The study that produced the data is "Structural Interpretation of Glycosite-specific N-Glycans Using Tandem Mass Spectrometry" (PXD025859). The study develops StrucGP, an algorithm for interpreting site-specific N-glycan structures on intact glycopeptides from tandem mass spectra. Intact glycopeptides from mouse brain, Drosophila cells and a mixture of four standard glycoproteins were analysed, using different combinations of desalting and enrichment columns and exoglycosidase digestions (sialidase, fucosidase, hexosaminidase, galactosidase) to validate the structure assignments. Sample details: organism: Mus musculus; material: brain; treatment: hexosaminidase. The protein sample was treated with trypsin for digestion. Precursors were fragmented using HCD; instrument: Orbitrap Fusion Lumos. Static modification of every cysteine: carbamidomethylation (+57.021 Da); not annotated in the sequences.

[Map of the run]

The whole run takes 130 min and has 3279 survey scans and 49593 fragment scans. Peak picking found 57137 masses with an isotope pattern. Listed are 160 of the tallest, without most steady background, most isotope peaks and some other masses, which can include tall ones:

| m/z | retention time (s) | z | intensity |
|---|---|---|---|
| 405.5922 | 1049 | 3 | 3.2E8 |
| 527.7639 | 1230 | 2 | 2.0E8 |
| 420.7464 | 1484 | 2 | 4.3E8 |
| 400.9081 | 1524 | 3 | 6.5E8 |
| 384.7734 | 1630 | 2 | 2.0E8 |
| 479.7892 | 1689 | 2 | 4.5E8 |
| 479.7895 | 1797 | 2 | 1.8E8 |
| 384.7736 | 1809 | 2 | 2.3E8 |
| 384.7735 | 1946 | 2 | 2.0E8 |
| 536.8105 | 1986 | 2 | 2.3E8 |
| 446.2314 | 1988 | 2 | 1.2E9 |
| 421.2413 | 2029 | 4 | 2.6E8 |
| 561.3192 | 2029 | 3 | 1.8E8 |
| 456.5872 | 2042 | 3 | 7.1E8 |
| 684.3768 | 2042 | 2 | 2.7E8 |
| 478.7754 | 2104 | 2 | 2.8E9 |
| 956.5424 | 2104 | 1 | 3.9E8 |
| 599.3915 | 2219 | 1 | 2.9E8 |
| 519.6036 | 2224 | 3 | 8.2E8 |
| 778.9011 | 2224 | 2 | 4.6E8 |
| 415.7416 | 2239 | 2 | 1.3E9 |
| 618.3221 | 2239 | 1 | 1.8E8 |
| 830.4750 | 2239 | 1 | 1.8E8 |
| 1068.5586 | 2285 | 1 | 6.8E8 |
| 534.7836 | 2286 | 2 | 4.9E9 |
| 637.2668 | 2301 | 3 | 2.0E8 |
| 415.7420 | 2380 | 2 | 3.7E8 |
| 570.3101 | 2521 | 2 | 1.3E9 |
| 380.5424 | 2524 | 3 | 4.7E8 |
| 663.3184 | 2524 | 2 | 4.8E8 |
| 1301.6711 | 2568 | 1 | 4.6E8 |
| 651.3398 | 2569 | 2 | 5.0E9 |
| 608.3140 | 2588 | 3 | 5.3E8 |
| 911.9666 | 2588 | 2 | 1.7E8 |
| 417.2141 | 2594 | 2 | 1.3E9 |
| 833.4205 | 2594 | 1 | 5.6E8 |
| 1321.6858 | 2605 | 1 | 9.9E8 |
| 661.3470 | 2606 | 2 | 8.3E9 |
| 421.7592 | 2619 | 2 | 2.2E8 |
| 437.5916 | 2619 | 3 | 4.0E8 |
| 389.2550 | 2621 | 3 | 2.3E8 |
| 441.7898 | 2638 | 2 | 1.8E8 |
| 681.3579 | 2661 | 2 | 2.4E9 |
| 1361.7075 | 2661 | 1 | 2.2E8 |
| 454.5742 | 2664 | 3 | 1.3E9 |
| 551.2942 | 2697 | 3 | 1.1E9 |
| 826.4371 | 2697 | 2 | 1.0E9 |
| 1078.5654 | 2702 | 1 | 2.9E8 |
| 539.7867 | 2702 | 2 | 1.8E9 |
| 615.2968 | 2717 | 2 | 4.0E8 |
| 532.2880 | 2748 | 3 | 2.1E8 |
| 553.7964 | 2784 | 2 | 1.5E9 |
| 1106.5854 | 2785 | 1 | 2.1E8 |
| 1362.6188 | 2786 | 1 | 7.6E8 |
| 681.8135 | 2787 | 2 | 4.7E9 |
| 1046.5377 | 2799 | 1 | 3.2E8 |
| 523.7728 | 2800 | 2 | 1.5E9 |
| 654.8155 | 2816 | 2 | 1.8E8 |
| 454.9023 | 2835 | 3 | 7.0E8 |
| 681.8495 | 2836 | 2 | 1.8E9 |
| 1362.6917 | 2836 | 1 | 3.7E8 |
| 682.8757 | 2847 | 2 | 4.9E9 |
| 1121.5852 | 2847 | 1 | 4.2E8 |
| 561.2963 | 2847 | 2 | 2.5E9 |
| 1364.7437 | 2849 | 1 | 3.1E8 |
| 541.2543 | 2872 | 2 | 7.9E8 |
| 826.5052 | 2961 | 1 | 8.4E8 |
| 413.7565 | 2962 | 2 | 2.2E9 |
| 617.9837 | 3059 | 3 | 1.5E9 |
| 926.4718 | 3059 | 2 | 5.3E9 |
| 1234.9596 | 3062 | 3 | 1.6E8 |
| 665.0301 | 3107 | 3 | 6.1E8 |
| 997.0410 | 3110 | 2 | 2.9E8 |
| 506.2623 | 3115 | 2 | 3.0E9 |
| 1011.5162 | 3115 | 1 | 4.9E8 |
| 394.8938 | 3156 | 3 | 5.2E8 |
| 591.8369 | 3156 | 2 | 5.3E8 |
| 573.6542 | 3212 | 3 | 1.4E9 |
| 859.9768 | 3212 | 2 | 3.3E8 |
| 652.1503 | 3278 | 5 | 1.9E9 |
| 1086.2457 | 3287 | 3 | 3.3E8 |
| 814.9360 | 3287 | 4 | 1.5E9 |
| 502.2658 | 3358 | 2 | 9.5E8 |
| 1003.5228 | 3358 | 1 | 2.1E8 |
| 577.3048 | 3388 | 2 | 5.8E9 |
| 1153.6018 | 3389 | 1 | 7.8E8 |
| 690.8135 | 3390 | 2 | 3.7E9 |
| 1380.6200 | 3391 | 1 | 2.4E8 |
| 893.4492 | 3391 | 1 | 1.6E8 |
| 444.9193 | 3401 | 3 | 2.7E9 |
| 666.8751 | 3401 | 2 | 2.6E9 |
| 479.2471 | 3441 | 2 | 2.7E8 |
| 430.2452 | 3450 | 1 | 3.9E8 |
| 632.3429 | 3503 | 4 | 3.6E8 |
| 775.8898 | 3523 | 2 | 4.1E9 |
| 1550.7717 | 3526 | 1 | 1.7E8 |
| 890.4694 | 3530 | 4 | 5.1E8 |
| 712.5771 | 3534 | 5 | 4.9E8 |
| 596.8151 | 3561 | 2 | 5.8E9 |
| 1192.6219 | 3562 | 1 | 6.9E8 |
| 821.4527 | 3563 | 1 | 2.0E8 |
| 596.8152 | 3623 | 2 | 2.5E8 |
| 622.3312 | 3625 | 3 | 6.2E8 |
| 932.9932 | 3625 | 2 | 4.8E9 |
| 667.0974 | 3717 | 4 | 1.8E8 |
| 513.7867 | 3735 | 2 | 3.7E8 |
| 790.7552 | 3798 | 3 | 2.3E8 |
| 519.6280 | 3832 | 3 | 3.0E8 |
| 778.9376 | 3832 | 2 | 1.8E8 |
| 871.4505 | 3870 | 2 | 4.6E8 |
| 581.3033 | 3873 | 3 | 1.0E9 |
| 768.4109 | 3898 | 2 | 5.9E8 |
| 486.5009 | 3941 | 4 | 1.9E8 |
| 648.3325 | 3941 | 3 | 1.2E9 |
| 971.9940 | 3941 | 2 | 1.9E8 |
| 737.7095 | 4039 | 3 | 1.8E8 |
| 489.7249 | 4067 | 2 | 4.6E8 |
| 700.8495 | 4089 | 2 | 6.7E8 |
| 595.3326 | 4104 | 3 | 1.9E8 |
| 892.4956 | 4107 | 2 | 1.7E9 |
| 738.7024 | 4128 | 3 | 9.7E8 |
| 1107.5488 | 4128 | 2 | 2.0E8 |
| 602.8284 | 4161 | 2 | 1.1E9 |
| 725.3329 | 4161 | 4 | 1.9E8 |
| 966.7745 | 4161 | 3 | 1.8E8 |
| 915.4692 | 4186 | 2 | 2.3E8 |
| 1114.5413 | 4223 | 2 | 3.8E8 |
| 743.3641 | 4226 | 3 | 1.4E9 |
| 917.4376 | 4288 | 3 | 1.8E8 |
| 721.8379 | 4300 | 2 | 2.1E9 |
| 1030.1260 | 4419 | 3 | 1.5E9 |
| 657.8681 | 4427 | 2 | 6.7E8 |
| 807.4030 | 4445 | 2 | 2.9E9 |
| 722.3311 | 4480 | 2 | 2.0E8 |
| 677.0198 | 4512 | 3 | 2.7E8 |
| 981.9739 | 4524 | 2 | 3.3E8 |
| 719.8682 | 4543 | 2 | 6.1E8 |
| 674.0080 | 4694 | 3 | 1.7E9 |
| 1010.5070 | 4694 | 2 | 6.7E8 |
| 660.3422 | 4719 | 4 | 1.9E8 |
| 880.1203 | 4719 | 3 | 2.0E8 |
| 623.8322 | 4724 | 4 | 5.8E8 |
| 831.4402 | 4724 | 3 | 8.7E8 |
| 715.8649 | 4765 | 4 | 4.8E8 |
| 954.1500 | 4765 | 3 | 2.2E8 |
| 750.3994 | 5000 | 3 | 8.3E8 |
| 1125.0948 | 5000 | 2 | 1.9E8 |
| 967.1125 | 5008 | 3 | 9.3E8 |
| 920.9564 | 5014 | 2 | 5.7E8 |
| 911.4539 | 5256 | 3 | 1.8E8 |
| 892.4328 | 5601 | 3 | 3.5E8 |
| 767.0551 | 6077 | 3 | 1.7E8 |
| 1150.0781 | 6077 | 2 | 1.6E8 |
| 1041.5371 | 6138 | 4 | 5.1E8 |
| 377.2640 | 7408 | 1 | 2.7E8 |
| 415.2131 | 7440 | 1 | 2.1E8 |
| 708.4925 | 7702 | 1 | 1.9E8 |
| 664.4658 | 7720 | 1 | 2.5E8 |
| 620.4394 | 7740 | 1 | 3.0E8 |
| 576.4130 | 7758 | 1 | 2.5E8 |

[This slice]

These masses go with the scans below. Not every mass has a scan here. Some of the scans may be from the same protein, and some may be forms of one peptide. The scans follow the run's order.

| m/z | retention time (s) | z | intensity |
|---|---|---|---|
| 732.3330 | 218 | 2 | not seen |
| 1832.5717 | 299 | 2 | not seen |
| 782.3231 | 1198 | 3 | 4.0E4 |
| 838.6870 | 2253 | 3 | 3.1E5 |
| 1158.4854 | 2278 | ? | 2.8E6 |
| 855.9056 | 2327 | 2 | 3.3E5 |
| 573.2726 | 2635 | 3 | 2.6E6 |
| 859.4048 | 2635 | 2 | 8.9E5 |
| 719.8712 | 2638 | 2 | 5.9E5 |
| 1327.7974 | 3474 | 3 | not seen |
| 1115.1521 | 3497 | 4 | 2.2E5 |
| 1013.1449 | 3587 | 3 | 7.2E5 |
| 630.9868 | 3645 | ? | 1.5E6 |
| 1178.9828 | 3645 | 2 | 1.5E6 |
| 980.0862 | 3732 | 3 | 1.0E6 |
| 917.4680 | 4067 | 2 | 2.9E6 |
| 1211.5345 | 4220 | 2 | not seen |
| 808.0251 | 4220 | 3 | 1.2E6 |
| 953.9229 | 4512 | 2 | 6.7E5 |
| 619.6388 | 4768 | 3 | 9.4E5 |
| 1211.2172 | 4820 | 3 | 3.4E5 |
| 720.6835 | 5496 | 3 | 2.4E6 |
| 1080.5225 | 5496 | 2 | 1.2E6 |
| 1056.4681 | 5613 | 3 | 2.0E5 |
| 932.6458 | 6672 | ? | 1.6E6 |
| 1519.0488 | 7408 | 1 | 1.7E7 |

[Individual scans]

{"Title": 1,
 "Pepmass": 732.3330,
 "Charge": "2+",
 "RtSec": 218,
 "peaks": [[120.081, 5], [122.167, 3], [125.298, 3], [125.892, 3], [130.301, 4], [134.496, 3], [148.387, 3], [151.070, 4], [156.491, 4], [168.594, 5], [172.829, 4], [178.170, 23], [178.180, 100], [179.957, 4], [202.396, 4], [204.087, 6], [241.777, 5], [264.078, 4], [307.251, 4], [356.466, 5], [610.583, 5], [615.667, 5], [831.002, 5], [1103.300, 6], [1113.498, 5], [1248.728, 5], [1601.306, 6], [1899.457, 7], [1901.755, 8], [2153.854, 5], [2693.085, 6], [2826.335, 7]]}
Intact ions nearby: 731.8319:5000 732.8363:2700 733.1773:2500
Assigned peaks: -
Peptide call: unknown

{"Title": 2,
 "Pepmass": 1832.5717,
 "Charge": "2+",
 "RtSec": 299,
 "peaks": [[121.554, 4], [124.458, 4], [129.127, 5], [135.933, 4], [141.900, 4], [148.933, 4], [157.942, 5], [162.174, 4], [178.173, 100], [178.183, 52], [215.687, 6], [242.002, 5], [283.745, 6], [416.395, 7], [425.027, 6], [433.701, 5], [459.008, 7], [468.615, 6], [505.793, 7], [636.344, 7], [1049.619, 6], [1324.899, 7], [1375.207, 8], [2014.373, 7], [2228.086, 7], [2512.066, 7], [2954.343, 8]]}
Assigned peaks: -
Peptide call: unidentified

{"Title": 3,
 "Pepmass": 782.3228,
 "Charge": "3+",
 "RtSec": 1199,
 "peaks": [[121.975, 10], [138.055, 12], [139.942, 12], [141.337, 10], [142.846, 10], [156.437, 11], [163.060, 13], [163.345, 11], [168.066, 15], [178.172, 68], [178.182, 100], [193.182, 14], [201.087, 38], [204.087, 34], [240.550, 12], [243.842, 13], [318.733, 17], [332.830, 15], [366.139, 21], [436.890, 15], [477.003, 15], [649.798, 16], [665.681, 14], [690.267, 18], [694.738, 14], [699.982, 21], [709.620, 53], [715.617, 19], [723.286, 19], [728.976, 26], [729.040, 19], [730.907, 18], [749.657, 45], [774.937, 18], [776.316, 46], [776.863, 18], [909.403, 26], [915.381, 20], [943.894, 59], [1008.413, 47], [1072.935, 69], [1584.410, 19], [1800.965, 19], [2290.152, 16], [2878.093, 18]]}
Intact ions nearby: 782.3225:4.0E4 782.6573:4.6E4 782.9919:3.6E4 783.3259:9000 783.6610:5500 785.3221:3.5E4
Assigned peaks: 201.087 -> b2, 749.657 -> precursor-H3PO4³⁺, 776.316 -> precursor-H2O³⁺, 915.381 -> y16²⁺, 943.894 -> y17²⁺, 1008.413 -> y18²⁺, 1072.935 -> y19²⁺
Peptide call: AEEEGGSEEEGSDRSPQES[Phospho]KK, 0.45 / AEEEGGSEEEGSDRS[Phospho]PQESKK, 0.30 / AEEEGGSEEEGS[Phospho]DRSPQESKK, 0.10 / something else, 0.15

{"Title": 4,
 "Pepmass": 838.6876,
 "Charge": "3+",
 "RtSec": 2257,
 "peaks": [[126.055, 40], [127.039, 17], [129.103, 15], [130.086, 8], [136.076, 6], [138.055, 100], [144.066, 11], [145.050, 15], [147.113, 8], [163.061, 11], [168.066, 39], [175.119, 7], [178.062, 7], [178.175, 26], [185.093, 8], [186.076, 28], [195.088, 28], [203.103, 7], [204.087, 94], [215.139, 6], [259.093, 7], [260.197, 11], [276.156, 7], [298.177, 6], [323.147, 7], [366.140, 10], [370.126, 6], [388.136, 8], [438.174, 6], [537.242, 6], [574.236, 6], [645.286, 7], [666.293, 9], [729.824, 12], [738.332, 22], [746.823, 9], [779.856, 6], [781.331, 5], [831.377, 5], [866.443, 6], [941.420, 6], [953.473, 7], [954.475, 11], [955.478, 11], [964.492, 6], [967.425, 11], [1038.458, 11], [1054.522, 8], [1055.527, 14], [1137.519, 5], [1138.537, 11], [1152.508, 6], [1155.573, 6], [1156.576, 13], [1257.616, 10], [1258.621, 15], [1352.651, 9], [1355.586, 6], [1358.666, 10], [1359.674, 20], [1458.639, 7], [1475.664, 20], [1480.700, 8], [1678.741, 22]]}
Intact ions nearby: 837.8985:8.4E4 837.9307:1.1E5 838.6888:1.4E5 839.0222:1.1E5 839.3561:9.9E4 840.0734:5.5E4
Assigned peaks: 129.103 -> y1-H2O, 130.086 -> y1-NH3, 138.055 -> ox HexNAc fragment, 144.066 -> ox HexNAc fragment, 147.113 -> y1, 168.066 -> ox HexNAc-2H2O, 186.076 -> ox HexNAc-H2O, 204.087 -> ox HexNAc, 260.197 -> y2, 323.147 -> int. HNA, 366.140 -> ox HexHexNAc, 645.286 -> y11²⁺, 666.293 -> y5, 738.332 -> Y0²⁺, 781.331 -> y6, 941.420 -> b9, 967.425 -> y8, 1038.458 -> y9, 1152.508 -> y10, 1475.664 -> Y0, 1678.741 -> Y1
Peptide call: VSHNASVDMCDLK, glycosylated (about 1038 Da of glycan, composition uncertain), 0.90

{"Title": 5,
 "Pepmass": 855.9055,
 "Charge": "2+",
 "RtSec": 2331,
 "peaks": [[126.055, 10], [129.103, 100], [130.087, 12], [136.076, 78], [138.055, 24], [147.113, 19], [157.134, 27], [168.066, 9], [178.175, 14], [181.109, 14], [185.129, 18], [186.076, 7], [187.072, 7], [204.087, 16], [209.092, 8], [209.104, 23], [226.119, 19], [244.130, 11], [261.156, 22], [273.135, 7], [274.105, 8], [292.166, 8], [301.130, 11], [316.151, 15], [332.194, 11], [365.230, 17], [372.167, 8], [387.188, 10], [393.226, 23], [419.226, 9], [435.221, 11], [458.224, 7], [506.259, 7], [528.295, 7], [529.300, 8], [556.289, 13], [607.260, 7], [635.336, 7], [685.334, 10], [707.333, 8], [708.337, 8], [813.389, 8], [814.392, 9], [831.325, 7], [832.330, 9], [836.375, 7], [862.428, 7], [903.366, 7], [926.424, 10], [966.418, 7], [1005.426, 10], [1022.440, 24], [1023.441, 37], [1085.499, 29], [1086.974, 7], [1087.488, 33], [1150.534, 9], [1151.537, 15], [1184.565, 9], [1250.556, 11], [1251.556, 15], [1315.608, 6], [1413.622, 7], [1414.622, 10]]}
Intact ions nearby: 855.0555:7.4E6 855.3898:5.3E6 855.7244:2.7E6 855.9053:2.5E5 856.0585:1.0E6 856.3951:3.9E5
Assigned peaks: 129.103 -> y1-H2O, 130.087 -> y1-NH3, 147.113 -> y1, 316.151 -> b3, 387.188 -> b4, 435.221 -> y4, 458.224 -> b5, 635.336 -> y6, 862.428 -> y9-CH4SO, 926.424 -> y9
Peptide call: SDIAAAQQSGM[Oxidation]SLSNSK, 0.90
Probable second peptide in the scan: AIAHYEQSADYYKGEESNSSANK, 3+, precursor 854.72. Ions: 185.129 -> b2, 261.156 -> y2, 332.194 -> y3, 393.226 -> b4, 419.226 -> y4, 506.259 -> y5, 556.289 -> b5, 685.334 -> b6, 707.333 -> y7, 813.389 -> b7, 836.375 -> y8, 1022.440 -> y10, 1150.534 -> y11

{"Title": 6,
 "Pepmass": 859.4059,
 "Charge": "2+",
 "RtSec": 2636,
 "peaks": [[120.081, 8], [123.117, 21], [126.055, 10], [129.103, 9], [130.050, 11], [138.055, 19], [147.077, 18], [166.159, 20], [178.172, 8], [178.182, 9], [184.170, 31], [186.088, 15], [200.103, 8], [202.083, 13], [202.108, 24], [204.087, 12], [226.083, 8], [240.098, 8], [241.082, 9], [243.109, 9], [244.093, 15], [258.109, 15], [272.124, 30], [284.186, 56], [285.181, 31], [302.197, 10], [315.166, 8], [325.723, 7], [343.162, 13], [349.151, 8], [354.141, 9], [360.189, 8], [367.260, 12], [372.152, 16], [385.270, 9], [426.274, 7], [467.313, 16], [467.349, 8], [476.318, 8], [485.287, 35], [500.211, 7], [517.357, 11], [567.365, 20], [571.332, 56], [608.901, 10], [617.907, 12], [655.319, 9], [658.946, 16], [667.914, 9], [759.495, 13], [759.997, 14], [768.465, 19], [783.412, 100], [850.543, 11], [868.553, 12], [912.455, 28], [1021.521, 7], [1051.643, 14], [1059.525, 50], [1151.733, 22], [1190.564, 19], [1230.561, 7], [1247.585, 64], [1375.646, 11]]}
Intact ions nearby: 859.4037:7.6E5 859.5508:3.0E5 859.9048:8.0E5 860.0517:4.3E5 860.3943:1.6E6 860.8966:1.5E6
Assigned peaks: 120.081 -> F immonium, 129.103 -> a2, 244.093 -> int. GDA, 272.124 -> b3, 315.166 -> a4, 343.162 -> b4, 372.152 -> int. GDAQ, 571.332 -> y6, 783.412 -> y8, 912.455 -> y9, 1059.525 -> y10, 1190.564 -> y11, 1230.561 -> y12-NH3, 1247.585 -> y12, 1375.646 -> y13
Peptide call: VGDAQGMFEPDGGGRPK, 0.99

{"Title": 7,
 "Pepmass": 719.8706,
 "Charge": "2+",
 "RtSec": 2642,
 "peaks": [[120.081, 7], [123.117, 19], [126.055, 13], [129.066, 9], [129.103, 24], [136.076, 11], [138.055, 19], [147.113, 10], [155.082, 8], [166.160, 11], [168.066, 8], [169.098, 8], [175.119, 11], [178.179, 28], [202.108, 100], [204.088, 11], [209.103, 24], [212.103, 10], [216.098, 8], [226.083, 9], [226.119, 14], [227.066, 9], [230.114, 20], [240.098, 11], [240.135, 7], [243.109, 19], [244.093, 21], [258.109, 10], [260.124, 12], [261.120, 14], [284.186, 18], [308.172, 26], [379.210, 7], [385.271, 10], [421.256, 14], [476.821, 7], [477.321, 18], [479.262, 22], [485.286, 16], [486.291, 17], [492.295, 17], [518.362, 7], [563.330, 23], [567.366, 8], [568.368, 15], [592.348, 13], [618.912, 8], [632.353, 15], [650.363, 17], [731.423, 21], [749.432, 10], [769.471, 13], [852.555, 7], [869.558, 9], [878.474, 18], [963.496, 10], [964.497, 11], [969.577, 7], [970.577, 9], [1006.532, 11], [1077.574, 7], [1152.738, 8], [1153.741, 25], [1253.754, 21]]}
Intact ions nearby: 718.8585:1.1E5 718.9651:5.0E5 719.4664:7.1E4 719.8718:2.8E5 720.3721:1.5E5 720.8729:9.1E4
Assigned peaks: 209.103 -> b2, 212.103 -> int. AAS-H2O, 230.114 -> int. AAS, 243.109 -> y2-H2O, 244.093 -> y2-NH3, 261.120 -> y2, 308.172 -> b3, 421.256 -> b4, 492.295 -> b5, 563.330 -> b6, 632.353 -> b7-H2O, 650.363 -> b7, 731.423 -> b8-H2O, 749.432 -> b8, 878.474 -> b9, 1006.532 -> b10, 1077.574 -> b11
Peptide call: AHVLAASVEQATQN, 0.99

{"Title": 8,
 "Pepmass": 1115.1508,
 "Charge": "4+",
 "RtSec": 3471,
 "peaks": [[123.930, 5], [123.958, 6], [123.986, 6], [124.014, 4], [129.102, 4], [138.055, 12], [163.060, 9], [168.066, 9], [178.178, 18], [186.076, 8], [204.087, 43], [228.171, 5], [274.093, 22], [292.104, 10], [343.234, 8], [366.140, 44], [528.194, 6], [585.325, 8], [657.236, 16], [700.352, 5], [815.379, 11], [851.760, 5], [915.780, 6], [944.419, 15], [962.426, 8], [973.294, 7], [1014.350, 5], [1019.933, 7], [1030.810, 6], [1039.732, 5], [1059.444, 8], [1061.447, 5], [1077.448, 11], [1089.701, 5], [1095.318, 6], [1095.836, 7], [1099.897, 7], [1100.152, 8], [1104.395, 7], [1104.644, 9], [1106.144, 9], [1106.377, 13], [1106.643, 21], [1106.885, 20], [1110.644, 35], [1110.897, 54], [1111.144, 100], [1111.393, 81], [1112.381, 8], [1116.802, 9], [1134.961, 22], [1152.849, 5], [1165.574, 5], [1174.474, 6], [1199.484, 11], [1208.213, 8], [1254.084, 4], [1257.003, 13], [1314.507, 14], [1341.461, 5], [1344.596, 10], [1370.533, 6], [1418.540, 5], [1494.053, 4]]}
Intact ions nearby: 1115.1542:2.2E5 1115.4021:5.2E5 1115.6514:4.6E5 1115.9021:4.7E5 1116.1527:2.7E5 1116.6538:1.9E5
Assigned peaks: 129.102 -> y1-H2O, 228.171 -> b2, 343.234 -> y3, 585.325 -> b5, 700.352 -> b6, 815.379 -> b7, 915.780 -> b15²⁺, 944.419 -> b8, 962.426 -> y16²⁺, 973.294 -> b16²⁺, 1019.933 -> y17²⁺, 1030.810 -> b17²⁺, 1059.444 -> b9, 1077.448 -> y18²⁺, 1095.318 -> b18²⁺, 1110.644 -> precursor-H2O⁴⁺, 1110.897 -> precursor-NH3⁴⁺, 1111.144 -> precursor-NH3⁴⁺ iso1, 1111.393 -> precursor-NH3⁴⁺ iso2, 1134.961 -> y19²⁺, 1152.849 -> b19²⁺, 1174.474 -> b10, 1199.484 -> y20²⁺, 1257.003 -> y21²⁺, 1314.507 -> y22²⁺, 1494.053 -> y25²⁺
Peptide call: VKLDEDDEDDDEDDEDDEDDDDDDFDEEETEEKVPVK, carrying an iron(III) ion in place of three protons (+52.911 Da) at an undetermined site, 0.40 / something else, 0.60

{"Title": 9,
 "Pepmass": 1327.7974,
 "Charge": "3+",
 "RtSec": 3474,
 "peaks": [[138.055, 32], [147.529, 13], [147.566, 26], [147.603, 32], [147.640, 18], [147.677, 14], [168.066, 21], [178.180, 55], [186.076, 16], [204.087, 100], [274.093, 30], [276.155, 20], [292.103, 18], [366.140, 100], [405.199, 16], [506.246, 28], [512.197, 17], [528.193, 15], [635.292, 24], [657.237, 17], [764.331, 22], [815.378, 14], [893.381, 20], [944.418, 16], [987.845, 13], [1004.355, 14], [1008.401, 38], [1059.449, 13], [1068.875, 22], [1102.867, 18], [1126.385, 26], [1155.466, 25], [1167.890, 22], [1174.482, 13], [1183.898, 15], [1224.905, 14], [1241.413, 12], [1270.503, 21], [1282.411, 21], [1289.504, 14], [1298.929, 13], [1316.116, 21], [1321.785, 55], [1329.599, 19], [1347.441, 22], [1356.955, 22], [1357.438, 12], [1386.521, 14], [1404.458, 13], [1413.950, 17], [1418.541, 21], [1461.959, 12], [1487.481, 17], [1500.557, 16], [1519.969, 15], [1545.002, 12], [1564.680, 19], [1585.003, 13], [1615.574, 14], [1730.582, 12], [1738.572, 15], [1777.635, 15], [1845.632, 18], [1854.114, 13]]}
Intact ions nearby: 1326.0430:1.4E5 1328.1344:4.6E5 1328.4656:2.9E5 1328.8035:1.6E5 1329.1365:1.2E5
Assigned peaks: 276.155 -> y2, 405.199 -> y3, 506.246 -> y4, 635.292 -> y5, 764.331 -> y6, 815.378 -> b7, 893.381 -> y7, 944.418 -> b8, 987.845 -> y16²⁺, 1004.355 -> b17²⁺, 1008.401 -> y8, 1059.449 -> b9, 1068.875 -> b18²⁺, 1102.867 -> y18²⁺, 1126.385 -> b19²⁺, 1155.466 -> y9, 1174.482 -> b10, 1183.898 -> b20²⁺, 1224.905 -> y20²⁺, 1241.413 -> b21²⁺, 1270.503 -> y10, 1282.411 -> y21²⁺, 1289.504 -> b11, 1298.929 -> b22²⁺, 1321.785 -> precursor-H2O³⁺, 1347.441 -> b23-H2O²⁺, 1404.458 -> y23²⁺, 1413.950 -> b24²⁺, 1418.541 -> b12, 1461.959 -> y24²⁺, 1487.481 -> b25²⁺, 1500.557 -> y12, 1545.002 -> b26²⁺, 1615.574 -> y13, 1730.582 -> y14, 1738.572 -> b29²⁺, 1777.635 -> b15, 1845.632 -> y15
Peptide call: VKLDEDDEDDDEDDEDDEDDDDDDFDEEETEEK, 0.99

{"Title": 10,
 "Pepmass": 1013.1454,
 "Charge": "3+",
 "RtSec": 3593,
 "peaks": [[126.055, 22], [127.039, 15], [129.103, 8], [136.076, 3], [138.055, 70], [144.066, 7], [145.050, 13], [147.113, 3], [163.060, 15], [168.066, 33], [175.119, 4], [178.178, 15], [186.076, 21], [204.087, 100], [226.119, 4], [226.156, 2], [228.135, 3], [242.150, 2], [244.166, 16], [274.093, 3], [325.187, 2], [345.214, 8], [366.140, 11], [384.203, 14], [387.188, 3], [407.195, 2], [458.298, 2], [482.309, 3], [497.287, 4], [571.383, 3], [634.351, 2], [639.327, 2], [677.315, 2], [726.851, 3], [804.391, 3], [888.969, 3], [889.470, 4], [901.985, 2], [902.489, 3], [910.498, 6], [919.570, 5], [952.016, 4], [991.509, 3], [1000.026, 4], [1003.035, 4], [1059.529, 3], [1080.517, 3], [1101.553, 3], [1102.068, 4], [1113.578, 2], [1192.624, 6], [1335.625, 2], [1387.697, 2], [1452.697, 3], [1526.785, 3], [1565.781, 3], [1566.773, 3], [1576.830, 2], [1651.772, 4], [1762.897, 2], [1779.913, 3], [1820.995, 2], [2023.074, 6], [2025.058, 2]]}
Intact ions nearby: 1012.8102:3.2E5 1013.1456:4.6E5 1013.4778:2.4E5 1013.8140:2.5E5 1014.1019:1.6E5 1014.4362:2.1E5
Assigned peaks: 129.103 -> y1-H2O, 138.055 -> ox HexNAc fragment, 144.066 -> ox HexNAc fragment, 147.113 -> y1, 168.066 -> ox HexNAc-2H2O, 186.076 -> ox HexNAc-H2O, 204.087 -> ox HexNAc, 226.156 -> y2-H2O, 244.166 -> y2, 345.214 -> y3, 366.140 -> ox HexHexNAc, 384.203 -> b3, 458.298 -> y4, 497.287 -> b4, 571.383 -> y5, 634.351 -> b5, 910.498 -> Y0²⁺, 1113.578 -> Y2²⁺, 1576.830 -> b13, 2023.074 -> Y1
Peptide call: VFHIHN[Glycan:HexNAc2Hex5]ESWVLLTPK as its M+1 isotope, 0.90

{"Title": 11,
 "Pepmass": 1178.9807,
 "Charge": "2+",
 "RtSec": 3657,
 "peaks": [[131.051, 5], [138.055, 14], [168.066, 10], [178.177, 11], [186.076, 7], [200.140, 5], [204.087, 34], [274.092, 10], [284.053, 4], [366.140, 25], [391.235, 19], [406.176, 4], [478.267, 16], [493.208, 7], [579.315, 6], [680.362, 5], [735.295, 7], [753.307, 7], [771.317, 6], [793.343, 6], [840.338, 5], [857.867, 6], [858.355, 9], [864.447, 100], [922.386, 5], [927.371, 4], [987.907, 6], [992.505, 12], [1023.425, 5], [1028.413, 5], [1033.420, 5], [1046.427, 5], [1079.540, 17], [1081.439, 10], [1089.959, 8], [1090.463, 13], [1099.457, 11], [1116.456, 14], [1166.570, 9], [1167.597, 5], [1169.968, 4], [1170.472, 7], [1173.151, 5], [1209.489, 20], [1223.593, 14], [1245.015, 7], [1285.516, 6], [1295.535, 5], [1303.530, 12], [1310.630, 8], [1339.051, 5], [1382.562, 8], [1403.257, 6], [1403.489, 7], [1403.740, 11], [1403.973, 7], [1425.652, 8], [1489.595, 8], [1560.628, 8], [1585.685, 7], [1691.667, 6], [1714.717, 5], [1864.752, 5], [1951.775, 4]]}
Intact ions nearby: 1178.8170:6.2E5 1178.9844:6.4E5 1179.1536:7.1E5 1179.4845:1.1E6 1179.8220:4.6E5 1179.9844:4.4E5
Assigned peaks: 200.140 -> b2, 406.176 -> y4, 493.208 -> y5, 1033.420 -> b21²⁺, 1081.439 -> b22-NH3²⁺, 1089.959 -> b22²⁺, 1090.463 -> b22²⁺ iso1, 1169.968 -> precursor-H2O²⁺, 1170.472 -> precursor-NH3²⁺, 1864.752 -> b18, 1951.775 -> b19
Peptide call: AKPDGAAGMAAEEEEDEYSGGLC, 0.60 / something else, 0.40

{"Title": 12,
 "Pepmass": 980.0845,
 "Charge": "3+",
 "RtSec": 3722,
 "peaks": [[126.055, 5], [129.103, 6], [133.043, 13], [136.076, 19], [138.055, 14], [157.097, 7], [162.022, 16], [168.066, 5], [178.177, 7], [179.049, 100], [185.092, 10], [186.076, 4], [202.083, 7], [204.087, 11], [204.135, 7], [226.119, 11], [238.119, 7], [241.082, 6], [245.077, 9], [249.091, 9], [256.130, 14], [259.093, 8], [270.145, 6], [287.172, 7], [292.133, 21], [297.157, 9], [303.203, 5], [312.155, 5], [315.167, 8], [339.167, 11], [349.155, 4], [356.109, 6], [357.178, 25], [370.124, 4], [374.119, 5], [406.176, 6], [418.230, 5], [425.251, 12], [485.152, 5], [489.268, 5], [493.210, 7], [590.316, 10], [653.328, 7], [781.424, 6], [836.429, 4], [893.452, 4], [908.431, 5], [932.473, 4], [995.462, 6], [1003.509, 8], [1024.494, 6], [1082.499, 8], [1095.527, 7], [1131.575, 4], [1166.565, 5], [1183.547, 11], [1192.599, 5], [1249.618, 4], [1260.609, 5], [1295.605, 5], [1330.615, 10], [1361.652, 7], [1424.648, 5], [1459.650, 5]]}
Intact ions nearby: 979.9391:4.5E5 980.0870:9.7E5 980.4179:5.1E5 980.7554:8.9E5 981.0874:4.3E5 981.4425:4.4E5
Assigned peaks: 133.043 -> C(cam) immonium, 136.076 -> Y immonium, 157.097 -> a2, 179.049 -> y1, 185.092 -> b2, 202.083 -> int. SGG, 226.119 -> int. PQ, 238.119 -> b3-H2O, 241.082 -> int. EE-H2O, 245.077 -> int. ED, 256.130 -> b3, 259.093 -> int. EE, 270.145 -> int. PAT, 292.133 -> y2, 297.157 -> int. PQA, 315.167 -> int. SGGL, 339.167 -> b4-H2O, 349.155 -> y3, 356.109 -> int. EED-H2O, 357.178 -> b4, 374.119 -> int. EED, 406.176 -> y4, 425.251 -> int. PQAK, 493.210 -> y5, 653.328 -> b7, 781.424 -> b8, 1192.599 -> b13, 1249.618 -> b14
Peptide call: SPATPQAKPDGAAGMAAEEEEDEYSGGLC, 0.90

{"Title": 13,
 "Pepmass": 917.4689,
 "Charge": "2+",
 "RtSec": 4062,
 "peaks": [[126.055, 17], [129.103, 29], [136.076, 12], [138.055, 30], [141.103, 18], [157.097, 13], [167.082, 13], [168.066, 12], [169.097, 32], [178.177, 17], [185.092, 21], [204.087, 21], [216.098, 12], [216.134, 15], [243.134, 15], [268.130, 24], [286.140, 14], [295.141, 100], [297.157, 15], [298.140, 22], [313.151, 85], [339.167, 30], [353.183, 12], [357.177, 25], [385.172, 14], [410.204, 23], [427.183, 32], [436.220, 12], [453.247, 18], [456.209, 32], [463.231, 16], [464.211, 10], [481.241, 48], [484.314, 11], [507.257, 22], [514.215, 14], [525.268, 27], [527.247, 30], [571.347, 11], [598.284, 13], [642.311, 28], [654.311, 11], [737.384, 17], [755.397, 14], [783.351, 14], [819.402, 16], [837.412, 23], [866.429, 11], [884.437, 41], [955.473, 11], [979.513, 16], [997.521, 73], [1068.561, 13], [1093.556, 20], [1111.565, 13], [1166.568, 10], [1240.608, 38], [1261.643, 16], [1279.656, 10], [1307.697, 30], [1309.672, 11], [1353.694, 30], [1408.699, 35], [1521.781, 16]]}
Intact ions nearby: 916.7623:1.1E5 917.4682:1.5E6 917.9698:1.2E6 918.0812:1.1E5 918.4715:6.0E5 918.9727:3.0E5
Assigned peaks: 456.209 -> b5, 527.247 -> b6, 598.284 -> b7, 1068.561 -> y11, 1307.697 -> y14
Peptide call: ESAAPAAAPTAEAPPPSVVT, 0.20 / RTEEGNIPTLPTSQYK, 0.05 / something else, 0.75

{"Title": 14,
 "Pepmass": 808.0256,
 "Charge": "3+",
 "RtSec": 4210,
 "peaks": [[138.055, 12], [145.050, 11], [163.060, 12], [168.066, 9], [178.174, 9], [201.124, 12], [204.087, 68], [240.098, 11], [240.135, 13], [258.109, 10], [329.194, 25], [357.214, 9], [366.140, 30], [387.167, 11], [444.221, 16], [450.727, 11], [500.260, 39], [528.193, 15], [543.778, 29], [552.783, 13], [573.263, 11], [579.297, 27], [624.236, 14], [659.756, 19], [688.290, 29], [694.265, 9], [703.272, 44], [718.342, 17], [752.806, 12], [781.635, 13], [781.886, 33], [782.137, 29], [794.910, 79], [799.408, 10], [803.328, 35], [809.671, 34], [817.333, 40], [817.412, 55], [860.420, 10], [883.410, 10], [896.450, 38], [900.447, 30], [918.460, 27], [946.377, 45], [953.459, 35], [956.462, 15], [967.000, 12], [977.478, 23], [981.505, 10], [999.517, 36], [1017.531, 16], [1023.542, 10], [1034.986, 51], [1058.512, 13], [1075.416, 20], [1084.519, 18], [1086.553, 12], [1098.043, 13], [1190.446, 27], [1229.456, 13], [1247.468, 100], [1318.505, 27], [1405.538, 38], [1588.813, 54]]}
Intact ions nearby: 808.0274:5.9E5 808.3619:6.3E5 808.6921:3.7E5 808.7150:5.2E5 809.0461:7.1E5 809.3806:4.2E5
Assigned peaks: 201.124 -> int. VT, 240.098 -> b2-H2O, 258.109 -> b2, 329.194 -> y3, 387.167 -> b3-H2O, 444.221 -> y4, 573.263 -> y5, 624.236 -> y11²⁺, 659.756 -> y12²⁺, 688.290 -> y6, 694.265 -> y13-H2O²⁺, 703.272 -> y13²⁺, 718.342 -> b6, 752.806 -> y14²⁺, 803.328 -> y15²⁺, 817.333 -> y7, 817.412 -> b7, 900.447 -> b8-H2O, 918.460 -> b8, 946.377 -> y8, 999.517 -> b9-H2O, 1017.531 -> b9, 1075.416 -> y9, 1086.553 -> b10-H2O, 1190.446 -> y10, 1229.456 -> y11-H2O, 1247.468 -> y11, 1318.505 -> y12, 1405.538 -> y13
Peptide call: EQFIEAVTVSAGDEEEDEDGPR, 0.99

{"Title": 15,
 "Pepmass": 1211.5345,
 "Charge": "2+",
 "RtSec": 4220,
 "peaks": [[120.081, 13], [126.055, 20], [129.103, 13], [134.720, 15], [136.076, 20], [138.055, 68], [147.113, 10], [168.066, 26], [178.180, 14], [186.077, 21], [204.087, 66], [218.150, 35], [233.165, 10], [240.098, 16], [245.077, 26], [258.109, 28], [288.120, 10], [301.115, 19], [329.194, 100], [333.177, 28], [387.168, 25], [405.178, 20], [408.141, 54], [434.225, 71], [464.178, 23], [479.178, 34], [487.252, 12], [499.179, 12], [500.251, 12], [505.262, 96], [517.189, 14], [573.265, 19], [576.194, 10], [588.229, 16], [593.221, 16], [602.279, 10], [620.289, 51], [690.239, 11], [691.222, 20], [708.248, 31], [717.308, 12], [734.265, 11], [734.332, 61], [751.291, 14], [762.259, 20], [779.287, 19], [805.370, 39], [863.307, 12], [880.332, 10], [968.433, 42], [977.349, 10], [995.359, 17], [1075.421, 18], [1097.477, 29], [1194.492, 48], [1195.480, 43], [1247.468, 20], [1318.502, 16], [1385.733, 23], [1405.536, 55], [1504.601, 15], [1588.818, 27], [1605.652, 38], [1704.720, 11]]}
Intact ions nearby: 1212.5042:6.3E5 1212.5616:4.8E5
Same neutral mass as scan 14, in a different charge state and at about the same time. The peaks in common include scan 14's b2, y3, y5, y9, y11, y12 and y13.
Assigned peaks: 120.081 -> F immonium, 240.098 -> b2-H2O, 258.109 -> b2, 329.194 -> y3, 387.168 -> b3-H2O, 405.178 -> b3, 500.251 -> b4-H2O, 573.265 -> y5, 1075.421 -> y9, 1247.468 -> y11, 1318.502 -> y12, 1405.536 -> y13, 1504.601 -> y14, 1605.652 -> y15, 1704.720 -> y16
Peptide call: EQFIEAVTVSAGDEEEDEDGPR, 0.99

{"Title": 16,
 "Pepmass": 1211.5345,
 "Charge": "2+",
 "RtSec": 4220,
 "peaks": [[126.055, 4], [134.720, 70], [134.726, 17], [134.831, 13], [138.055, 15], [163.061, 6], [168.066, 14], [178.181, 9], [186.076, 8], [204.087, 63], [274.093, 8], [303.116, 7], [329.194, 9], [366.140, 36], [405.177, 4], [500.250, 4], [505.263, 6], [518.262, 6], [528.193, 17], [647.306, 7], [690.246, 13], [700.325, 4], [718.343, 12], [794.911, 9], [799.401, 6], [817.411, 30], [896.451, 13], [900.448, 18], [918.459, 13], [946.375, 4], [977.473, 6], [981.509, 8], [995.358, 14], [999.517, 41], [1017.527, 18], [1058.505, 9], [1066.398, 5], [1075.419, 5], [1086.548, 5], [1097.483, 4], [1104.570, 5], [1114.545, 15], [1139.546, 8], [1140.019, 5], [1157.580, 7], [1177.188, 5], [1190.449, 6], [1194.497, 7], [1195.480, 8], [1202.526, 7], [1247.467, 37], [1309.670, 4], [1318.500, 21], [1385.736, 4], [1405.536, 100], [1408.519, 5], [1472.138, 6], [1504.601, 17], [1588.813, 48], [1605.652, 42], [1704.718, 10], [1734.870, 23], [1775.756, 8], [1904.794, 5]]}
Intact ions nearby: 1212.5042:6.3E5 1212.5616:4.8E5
Same precursor as scan 15 and at about the same time. The peaks in common include scan 15's y3, y9, y11, y12, y13, y14, y15 and y16.
Assigned peaks: 329.194 -> y3, 405.177 -> b3, 500.250 -> b4-H2O, 518.262 -> b4, 647.306 -> b5, 700.325 -> b6-H2O, 718.343 -> b6, 799.401 -> b7-H2O, 817.411 -> b7, 900.448 -> b8-H2O, 918.459 -> b8, 946.375 -> y8, 999.517 -> b9-H2O, 1017.527 -> b9, 1075.419 -> y9, 1086.548 -> b10-H2O, 1157.580 -> b11-H2O, 1190.449 -> y10, 1202.526 -> precursor-H2O²⁺, 1247.467 -> y11, 1318.500 -> y12, 1405.536 -> y13, 1504.601 -> y14, 1605.652 -> y15, 1704.718 -> y16, 1775.756 -> y17, 1904.794 -> y18
Peptide call: EQFIEAVTVSAGDEEEDEDGPR, 0.99

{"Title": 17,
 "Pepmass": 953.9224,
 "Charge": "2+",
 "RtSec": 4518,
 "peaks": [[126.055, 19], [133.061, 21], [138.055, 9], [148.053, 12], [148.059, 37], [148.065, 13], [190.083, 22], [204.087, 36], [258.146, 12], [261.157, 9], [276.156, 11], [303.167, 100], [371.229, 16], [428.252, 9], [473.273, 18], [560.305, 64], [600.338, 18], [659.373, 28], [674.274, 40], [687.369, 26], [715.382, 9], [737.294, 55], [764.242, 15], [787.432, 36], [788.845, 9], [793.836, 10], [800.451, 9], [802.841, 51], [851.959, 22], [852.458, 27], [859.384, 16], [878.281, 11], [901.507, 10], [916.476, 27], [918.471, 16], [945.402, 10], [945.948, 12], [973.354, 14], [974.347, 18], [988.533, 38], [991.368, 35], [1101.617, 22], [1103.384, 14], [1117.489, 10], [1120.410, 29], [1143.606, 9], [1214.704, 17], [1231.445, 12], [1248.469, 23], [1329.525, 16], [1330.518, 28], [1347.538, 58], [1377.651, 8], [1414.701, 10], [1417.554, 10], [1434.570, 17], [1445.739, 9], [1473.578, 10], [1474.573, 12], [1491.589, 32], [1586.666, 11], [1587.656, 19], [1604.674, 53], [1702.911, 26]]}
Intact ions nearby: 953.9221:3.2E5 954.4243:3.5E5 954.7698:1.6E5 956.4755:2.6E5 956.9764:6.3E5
Assigned peaks: 133.061 -> y1, 190.083 -> y2, 258.146 -> int. SGI, 303.167 -> y3, 371.229 -> int. SGII, 473.273 -> y5, 560.305 -> y6, 659.373 -> y7, 764.242 -> b6, 787.432 -> y8, 878.281 -> b7, 916.476 -> y9, 945.402 -> precursor-NH3²⁺, 973.354 -> b8-H2O, 974.347 -> b8-NH3, 991.368 -> b8, 1103.384 -> b9-NH3, 1120.410 -> b9, 1143.606 -> y11, 1231.445 -> b10-NH3, 1248.469 -> b10, 1329.525 -> b11-H2O, 1330.518 -> b11-NH3, 1347.538 -> b11, 1417.554 -> b12-NH3, 1434.570 -> b12, 1473.578 -> b13-H2O, 1474.573 -> b13-NH3, 1491.589 -> b13, 1586.666 -> b14-H2O, 1587.656 -> b14-NH3, 1604.674 -> b14
Peptide call: ENEM[Oxidation]DENLEQVSGIIGN, 0.99

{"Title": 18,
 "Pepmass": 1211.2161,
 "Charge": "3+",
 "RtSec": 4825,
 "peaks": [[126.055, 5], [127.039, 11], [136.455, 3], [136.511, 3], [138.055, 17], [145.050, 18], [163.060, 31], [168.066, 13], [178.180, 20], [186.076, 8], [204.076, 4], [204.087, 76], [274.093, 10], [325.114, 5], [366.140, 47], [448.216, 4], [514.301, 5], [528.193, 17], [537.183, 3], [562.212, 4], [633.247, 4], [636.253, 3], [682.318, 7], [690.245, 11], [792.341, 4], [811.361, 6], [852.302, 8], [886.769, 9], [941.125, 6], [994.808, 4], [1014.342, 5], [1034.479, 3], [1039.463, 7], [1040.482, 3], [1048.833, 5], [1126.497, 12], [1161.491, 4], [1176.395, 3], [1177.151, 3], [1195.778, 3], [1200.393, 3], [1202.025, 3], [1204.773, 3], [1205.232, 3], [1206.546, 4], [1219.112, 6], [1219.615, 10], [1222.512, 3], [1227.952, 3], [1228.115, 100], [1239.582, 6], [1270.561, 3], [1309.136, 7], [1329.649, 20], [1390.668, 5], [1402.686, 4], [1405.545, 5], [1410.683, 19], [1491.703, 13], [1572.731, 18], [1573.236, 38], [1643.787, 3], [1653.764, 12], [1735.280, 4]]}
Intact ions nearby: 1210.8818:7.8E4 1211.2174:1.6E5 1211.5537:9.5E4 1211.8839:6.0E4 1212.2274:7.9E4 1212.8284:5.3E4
Assigned peaks: 138.055 -> ox HexNAc fragment, 168.066 -> ox HexNAc-2H2O, 186.076 -> ox HexNAc-H2O, 204.087 -> ox HexNAc, 366.140 -> ox HexHexNAc, 448.216 -> y4, 528.193 -> ox Hex2HexNAc, 682.318 -> y6, 811.361 -> y7, 886.769 -> Y2³⁺, 994.808 -> Y4³⁺, 1039.463 -> y9, 1048.833 -> Y5³⁺, 1126.497 -> y10, 1228.115 -> Y1²⁺, 1239.582 -> y11, 1329.649 -> Y2²⁺, 1410.683 -> Y3²⁺, 1491.703 -> Y4²⁺, 1572.731 -> Y5²⁺, 1573.236 -> Y5²⁺ iso1
Peptide call: EKTNNISILLSDLEFSDTGR carrying about 1378 Da of N-glycan of unsettled composition, taking the precursor as the M+1 isotope peak, 0.90

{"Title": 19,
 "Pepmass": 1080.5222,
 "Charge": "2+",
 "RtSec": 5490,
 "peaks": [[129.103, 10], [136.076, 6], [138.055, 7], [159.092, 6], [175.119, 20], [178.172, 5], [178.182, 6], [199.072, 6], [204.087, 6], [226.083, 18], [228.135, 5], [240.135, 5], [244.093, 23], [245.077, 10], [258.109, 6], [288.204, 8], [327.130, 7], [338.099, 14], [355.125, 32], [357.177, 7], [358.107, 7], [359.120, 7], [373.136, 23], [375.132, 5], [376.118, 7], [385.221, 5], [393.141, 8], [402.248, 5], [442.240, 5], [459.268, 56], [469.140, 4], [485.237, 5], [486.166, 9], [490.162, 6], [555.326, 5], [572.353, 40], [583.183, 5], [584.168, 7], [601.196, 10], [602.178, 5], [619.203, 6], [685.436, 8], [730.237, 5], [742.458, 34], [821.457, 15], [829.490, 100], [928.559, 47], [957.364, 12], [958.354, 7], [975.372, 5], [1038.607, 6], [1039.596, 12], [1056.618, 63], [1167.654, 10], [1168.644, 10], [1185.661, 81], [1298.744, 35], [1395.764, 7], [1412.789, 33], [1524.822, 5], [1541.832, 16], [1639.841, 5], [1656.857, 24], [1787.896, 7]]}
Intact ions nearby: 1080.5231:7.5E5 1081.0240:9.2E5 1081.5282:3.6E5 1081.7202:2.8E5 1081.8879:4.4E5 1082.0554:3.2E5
Assigned peaks: 175.119 -> y1, 226.083 -> b2-H2O, 228.135 -> int. NL, 244.093 -> b2, 245.077 -> int. DE, 258.109 -> int. EQ, 288.204 -> y2, 355.125 -> b3-H2O, 357.177 -> int. ENL, 358.107 -> int. EMD-H2O, 359.120 -> int. DEN, 373.136 -> b3, 375.132 -> int. NEM, 376.118 -> int. EMD, 385.221 -> y3-NH3, 402.248 -> y3, 442.240 -> y4-NH3, 459.268 -> y4, 485.237 -> int. NLEQ, 486.166 -> b4-H2O, 490.162 -> int. NEMD, 555.326 -> y5-NH3, 572.353 -> y5, 601.196 -> b5-H2O, 602.178 -> b5-NH3, 619.203 -> b5, 685.436 -> y6, 730.237 -> b6-H2O, 742.458 -> y7, 829.490 -> y8, 928.559 -> y9, 957.364 -> b8-H2O, 958.354 -> b8-NH3, 975.372 -> b8, 1038.607 -> y10-H2O, 1039.596 -> y10-NH3, 1056.618 -> y10, 1167.654 -> y11-H2O, 1168.644 -> y11-NH3, 1185.661 -> y11, 1298.744 -> y12, 1395.764 -> y13-NH3, 1412.789 -> y13, 1541.832 -> y14, 1639.841 -> y15-NH3, 1656.857 -> y15, 1787.896 -> y16
Peptide call: ENEMDENLEQVSGIIGNLR, 0.99

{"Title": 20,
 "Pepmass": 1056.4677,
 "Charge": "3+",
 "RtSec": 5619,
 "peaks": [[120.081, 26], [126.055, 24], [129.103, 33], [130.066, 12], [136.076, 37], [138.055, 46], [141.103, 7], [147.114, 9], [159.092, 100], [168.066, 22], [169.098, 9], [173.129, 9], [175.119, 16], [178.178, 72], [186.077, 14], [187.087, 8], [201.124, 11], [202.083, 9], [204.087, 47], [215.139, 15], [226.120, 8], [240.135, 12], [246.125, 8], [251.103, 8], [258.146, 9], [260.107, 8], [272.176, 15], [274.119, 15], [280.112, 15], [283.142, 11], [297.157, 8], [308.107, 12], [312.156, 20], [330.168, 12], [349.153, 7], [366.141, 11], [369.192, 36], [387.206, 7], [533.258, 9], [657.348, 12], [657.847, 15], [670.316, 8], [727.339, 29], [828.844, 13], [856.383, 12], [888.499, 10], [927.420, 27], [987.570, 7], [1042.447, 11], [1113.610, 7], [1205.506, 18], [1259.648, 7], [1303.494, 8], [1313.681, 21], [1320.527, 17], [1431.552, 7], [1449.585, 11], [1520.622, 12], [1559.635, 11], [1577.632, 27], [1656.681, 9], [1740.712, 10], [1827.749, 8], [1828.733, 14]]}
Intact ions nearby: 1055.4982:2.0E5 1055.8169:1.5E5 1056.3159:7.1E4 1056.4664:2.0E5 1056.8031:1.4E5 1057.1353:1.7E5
Assigned peaks: 120.081 -> F immonium, 129.103 -> y1-H2O, 136.076 -> Y immonium, 147.114 -> y1, 159.092 -> W immonium, 173.129 -> a2, 201.124 -> b2, 202.083 -> int. SN, 215.139 -> int. TL, 246.125 -> int. SW-CO, 251.103 -> int. YS, 258.146 -> y2-NH3, 274.119 -> int. SW, 312.156 -> int. IDT-H2O, 330.168 -> int. IDT, 349.153 -> int. SNF, 369.192 -> b3-H2O, 387.206 -> b3, 533.258 -> y4, 670.316 -> y5, 727.339 -> y6, 856.383 -> y7, 927.420 -> y8, 1042.447 -> y9, 1205.506 -> y10, 1320.527 -> y11, 1449.585 -> y12, 1520.622 -> y13, 1559.635 -> y14-H2O, 1577.632 -> y14, 1740.712 -> y15, 1827.749 -> y16
Peptide call: LSWIDTLYSNFSYGAEDYDAEGHEEQK, 0.99

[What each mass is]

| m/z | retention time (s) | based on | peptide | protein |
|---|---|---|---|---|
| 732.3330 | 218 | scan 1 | no label | - |
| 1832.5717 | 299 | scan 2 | no label | - |
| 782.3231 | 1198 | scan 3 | AEEEGGSEEEGSDRSPQES[Phospho]KK (site uncertain) | Nefm |
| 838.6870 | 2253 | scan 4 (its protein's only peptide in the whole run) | VSHNASVDMCDLK plus an N-glycan near 1038 Da; its composition is open | Adgrg1 (rests on one peptide) |
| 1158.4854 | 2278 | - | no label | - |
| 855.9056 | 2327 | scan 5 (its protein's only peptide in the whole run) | SDIAAAQQSGM[Oxidation]SLSNSK | Septin8 (rests on one peptide) |
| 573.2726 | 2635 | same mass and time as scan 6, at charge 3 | VGDAQGMFEPDGGGRPK | Slc8a2 |
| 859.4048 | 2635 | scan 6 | VGDAQGMFEPDGGGRPK | Slc8a2 |
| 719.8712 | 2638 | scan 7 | AHVLAASVEQATQN | Ctnna2 |
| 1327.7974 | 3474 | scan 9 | VKLDEDDEDDDEDDEDDEDDDDDDFDEEETEEK | Npm1 |
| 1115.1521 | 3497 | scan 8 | VKLDEDDEDDDEDDEDDEDDDDDDFDEEETEEKVPVK with an iron(III) ion in place of three protons (+52.911 Da); the site is not settled (only a guess) | Npm1, if the peptide is right |
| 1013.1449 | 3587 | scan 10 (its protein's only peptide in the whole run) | VFHIHN[Glycan:HexNAc2Hex5]ESWVLLTPK as its M+1 isotope | Atrn (rests on one peptide) |
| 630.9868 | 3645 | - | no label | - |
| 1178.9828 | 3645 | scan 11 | AKPDGAAGMAAEEEEDEYSGGLC (uncertain) | Napg, if the peptide is right |
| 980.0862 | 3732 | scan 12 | SPATPQAKPDGAAGMAAEEEEDEYSGGLC | Napg |
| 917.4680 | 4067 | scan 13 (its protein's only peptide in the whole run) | ESAAPAAAPTAEAPPPSVVT (only a guess) | DDX17, if the peptide is right (rests on one peptide) |
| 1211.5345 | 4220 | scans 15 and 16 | EQFIEAVTVSAGDEEEDEDGPR | Slc8a2 |
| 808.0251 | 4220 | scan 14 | EQFIEAVTVSAGDEEEDEDGPR | Slc8a2 |
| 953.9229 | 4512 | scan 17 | ENEM[Oxidation]DENLEQVSGIIGN | Snap25 |
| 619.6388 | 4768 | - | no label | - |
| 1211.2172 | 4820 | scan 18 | EKTNNISILLSDLEFSDTGR carrying about 1378 Da of N-glycan of unsettled composition, taking the precursor as the M+1 isotope peak | Scn4b |
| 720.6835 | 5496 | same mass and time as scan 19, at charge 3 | ENEMDENLEQVSGIIGNLR | Snap25 |
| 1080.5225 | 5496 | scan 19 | ENEMDENLEQVSGIIGNLR | Snap25 |
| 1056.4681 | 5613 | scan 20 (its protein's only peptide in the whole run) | LSWIDTLYSNFSYGAEDYDAEGHEEQK | Abr (rests on one peptide) |
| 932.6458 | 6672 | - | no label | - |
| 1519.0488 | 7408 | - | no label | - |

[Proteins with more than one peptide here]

- Scans 6, 14, 15 and 16: 2 peptides of Sodium/calcium exchanger 2 (Slc8a2, Q8K596). These scans cover residues 487-503 and 693-714 of its 921 residues.
- Scans 17 and 19: 2 peptides of Synaptosomal-associated protein 25 (Snap25, P60879). These scans cover residues 143-161 of its 206 residues.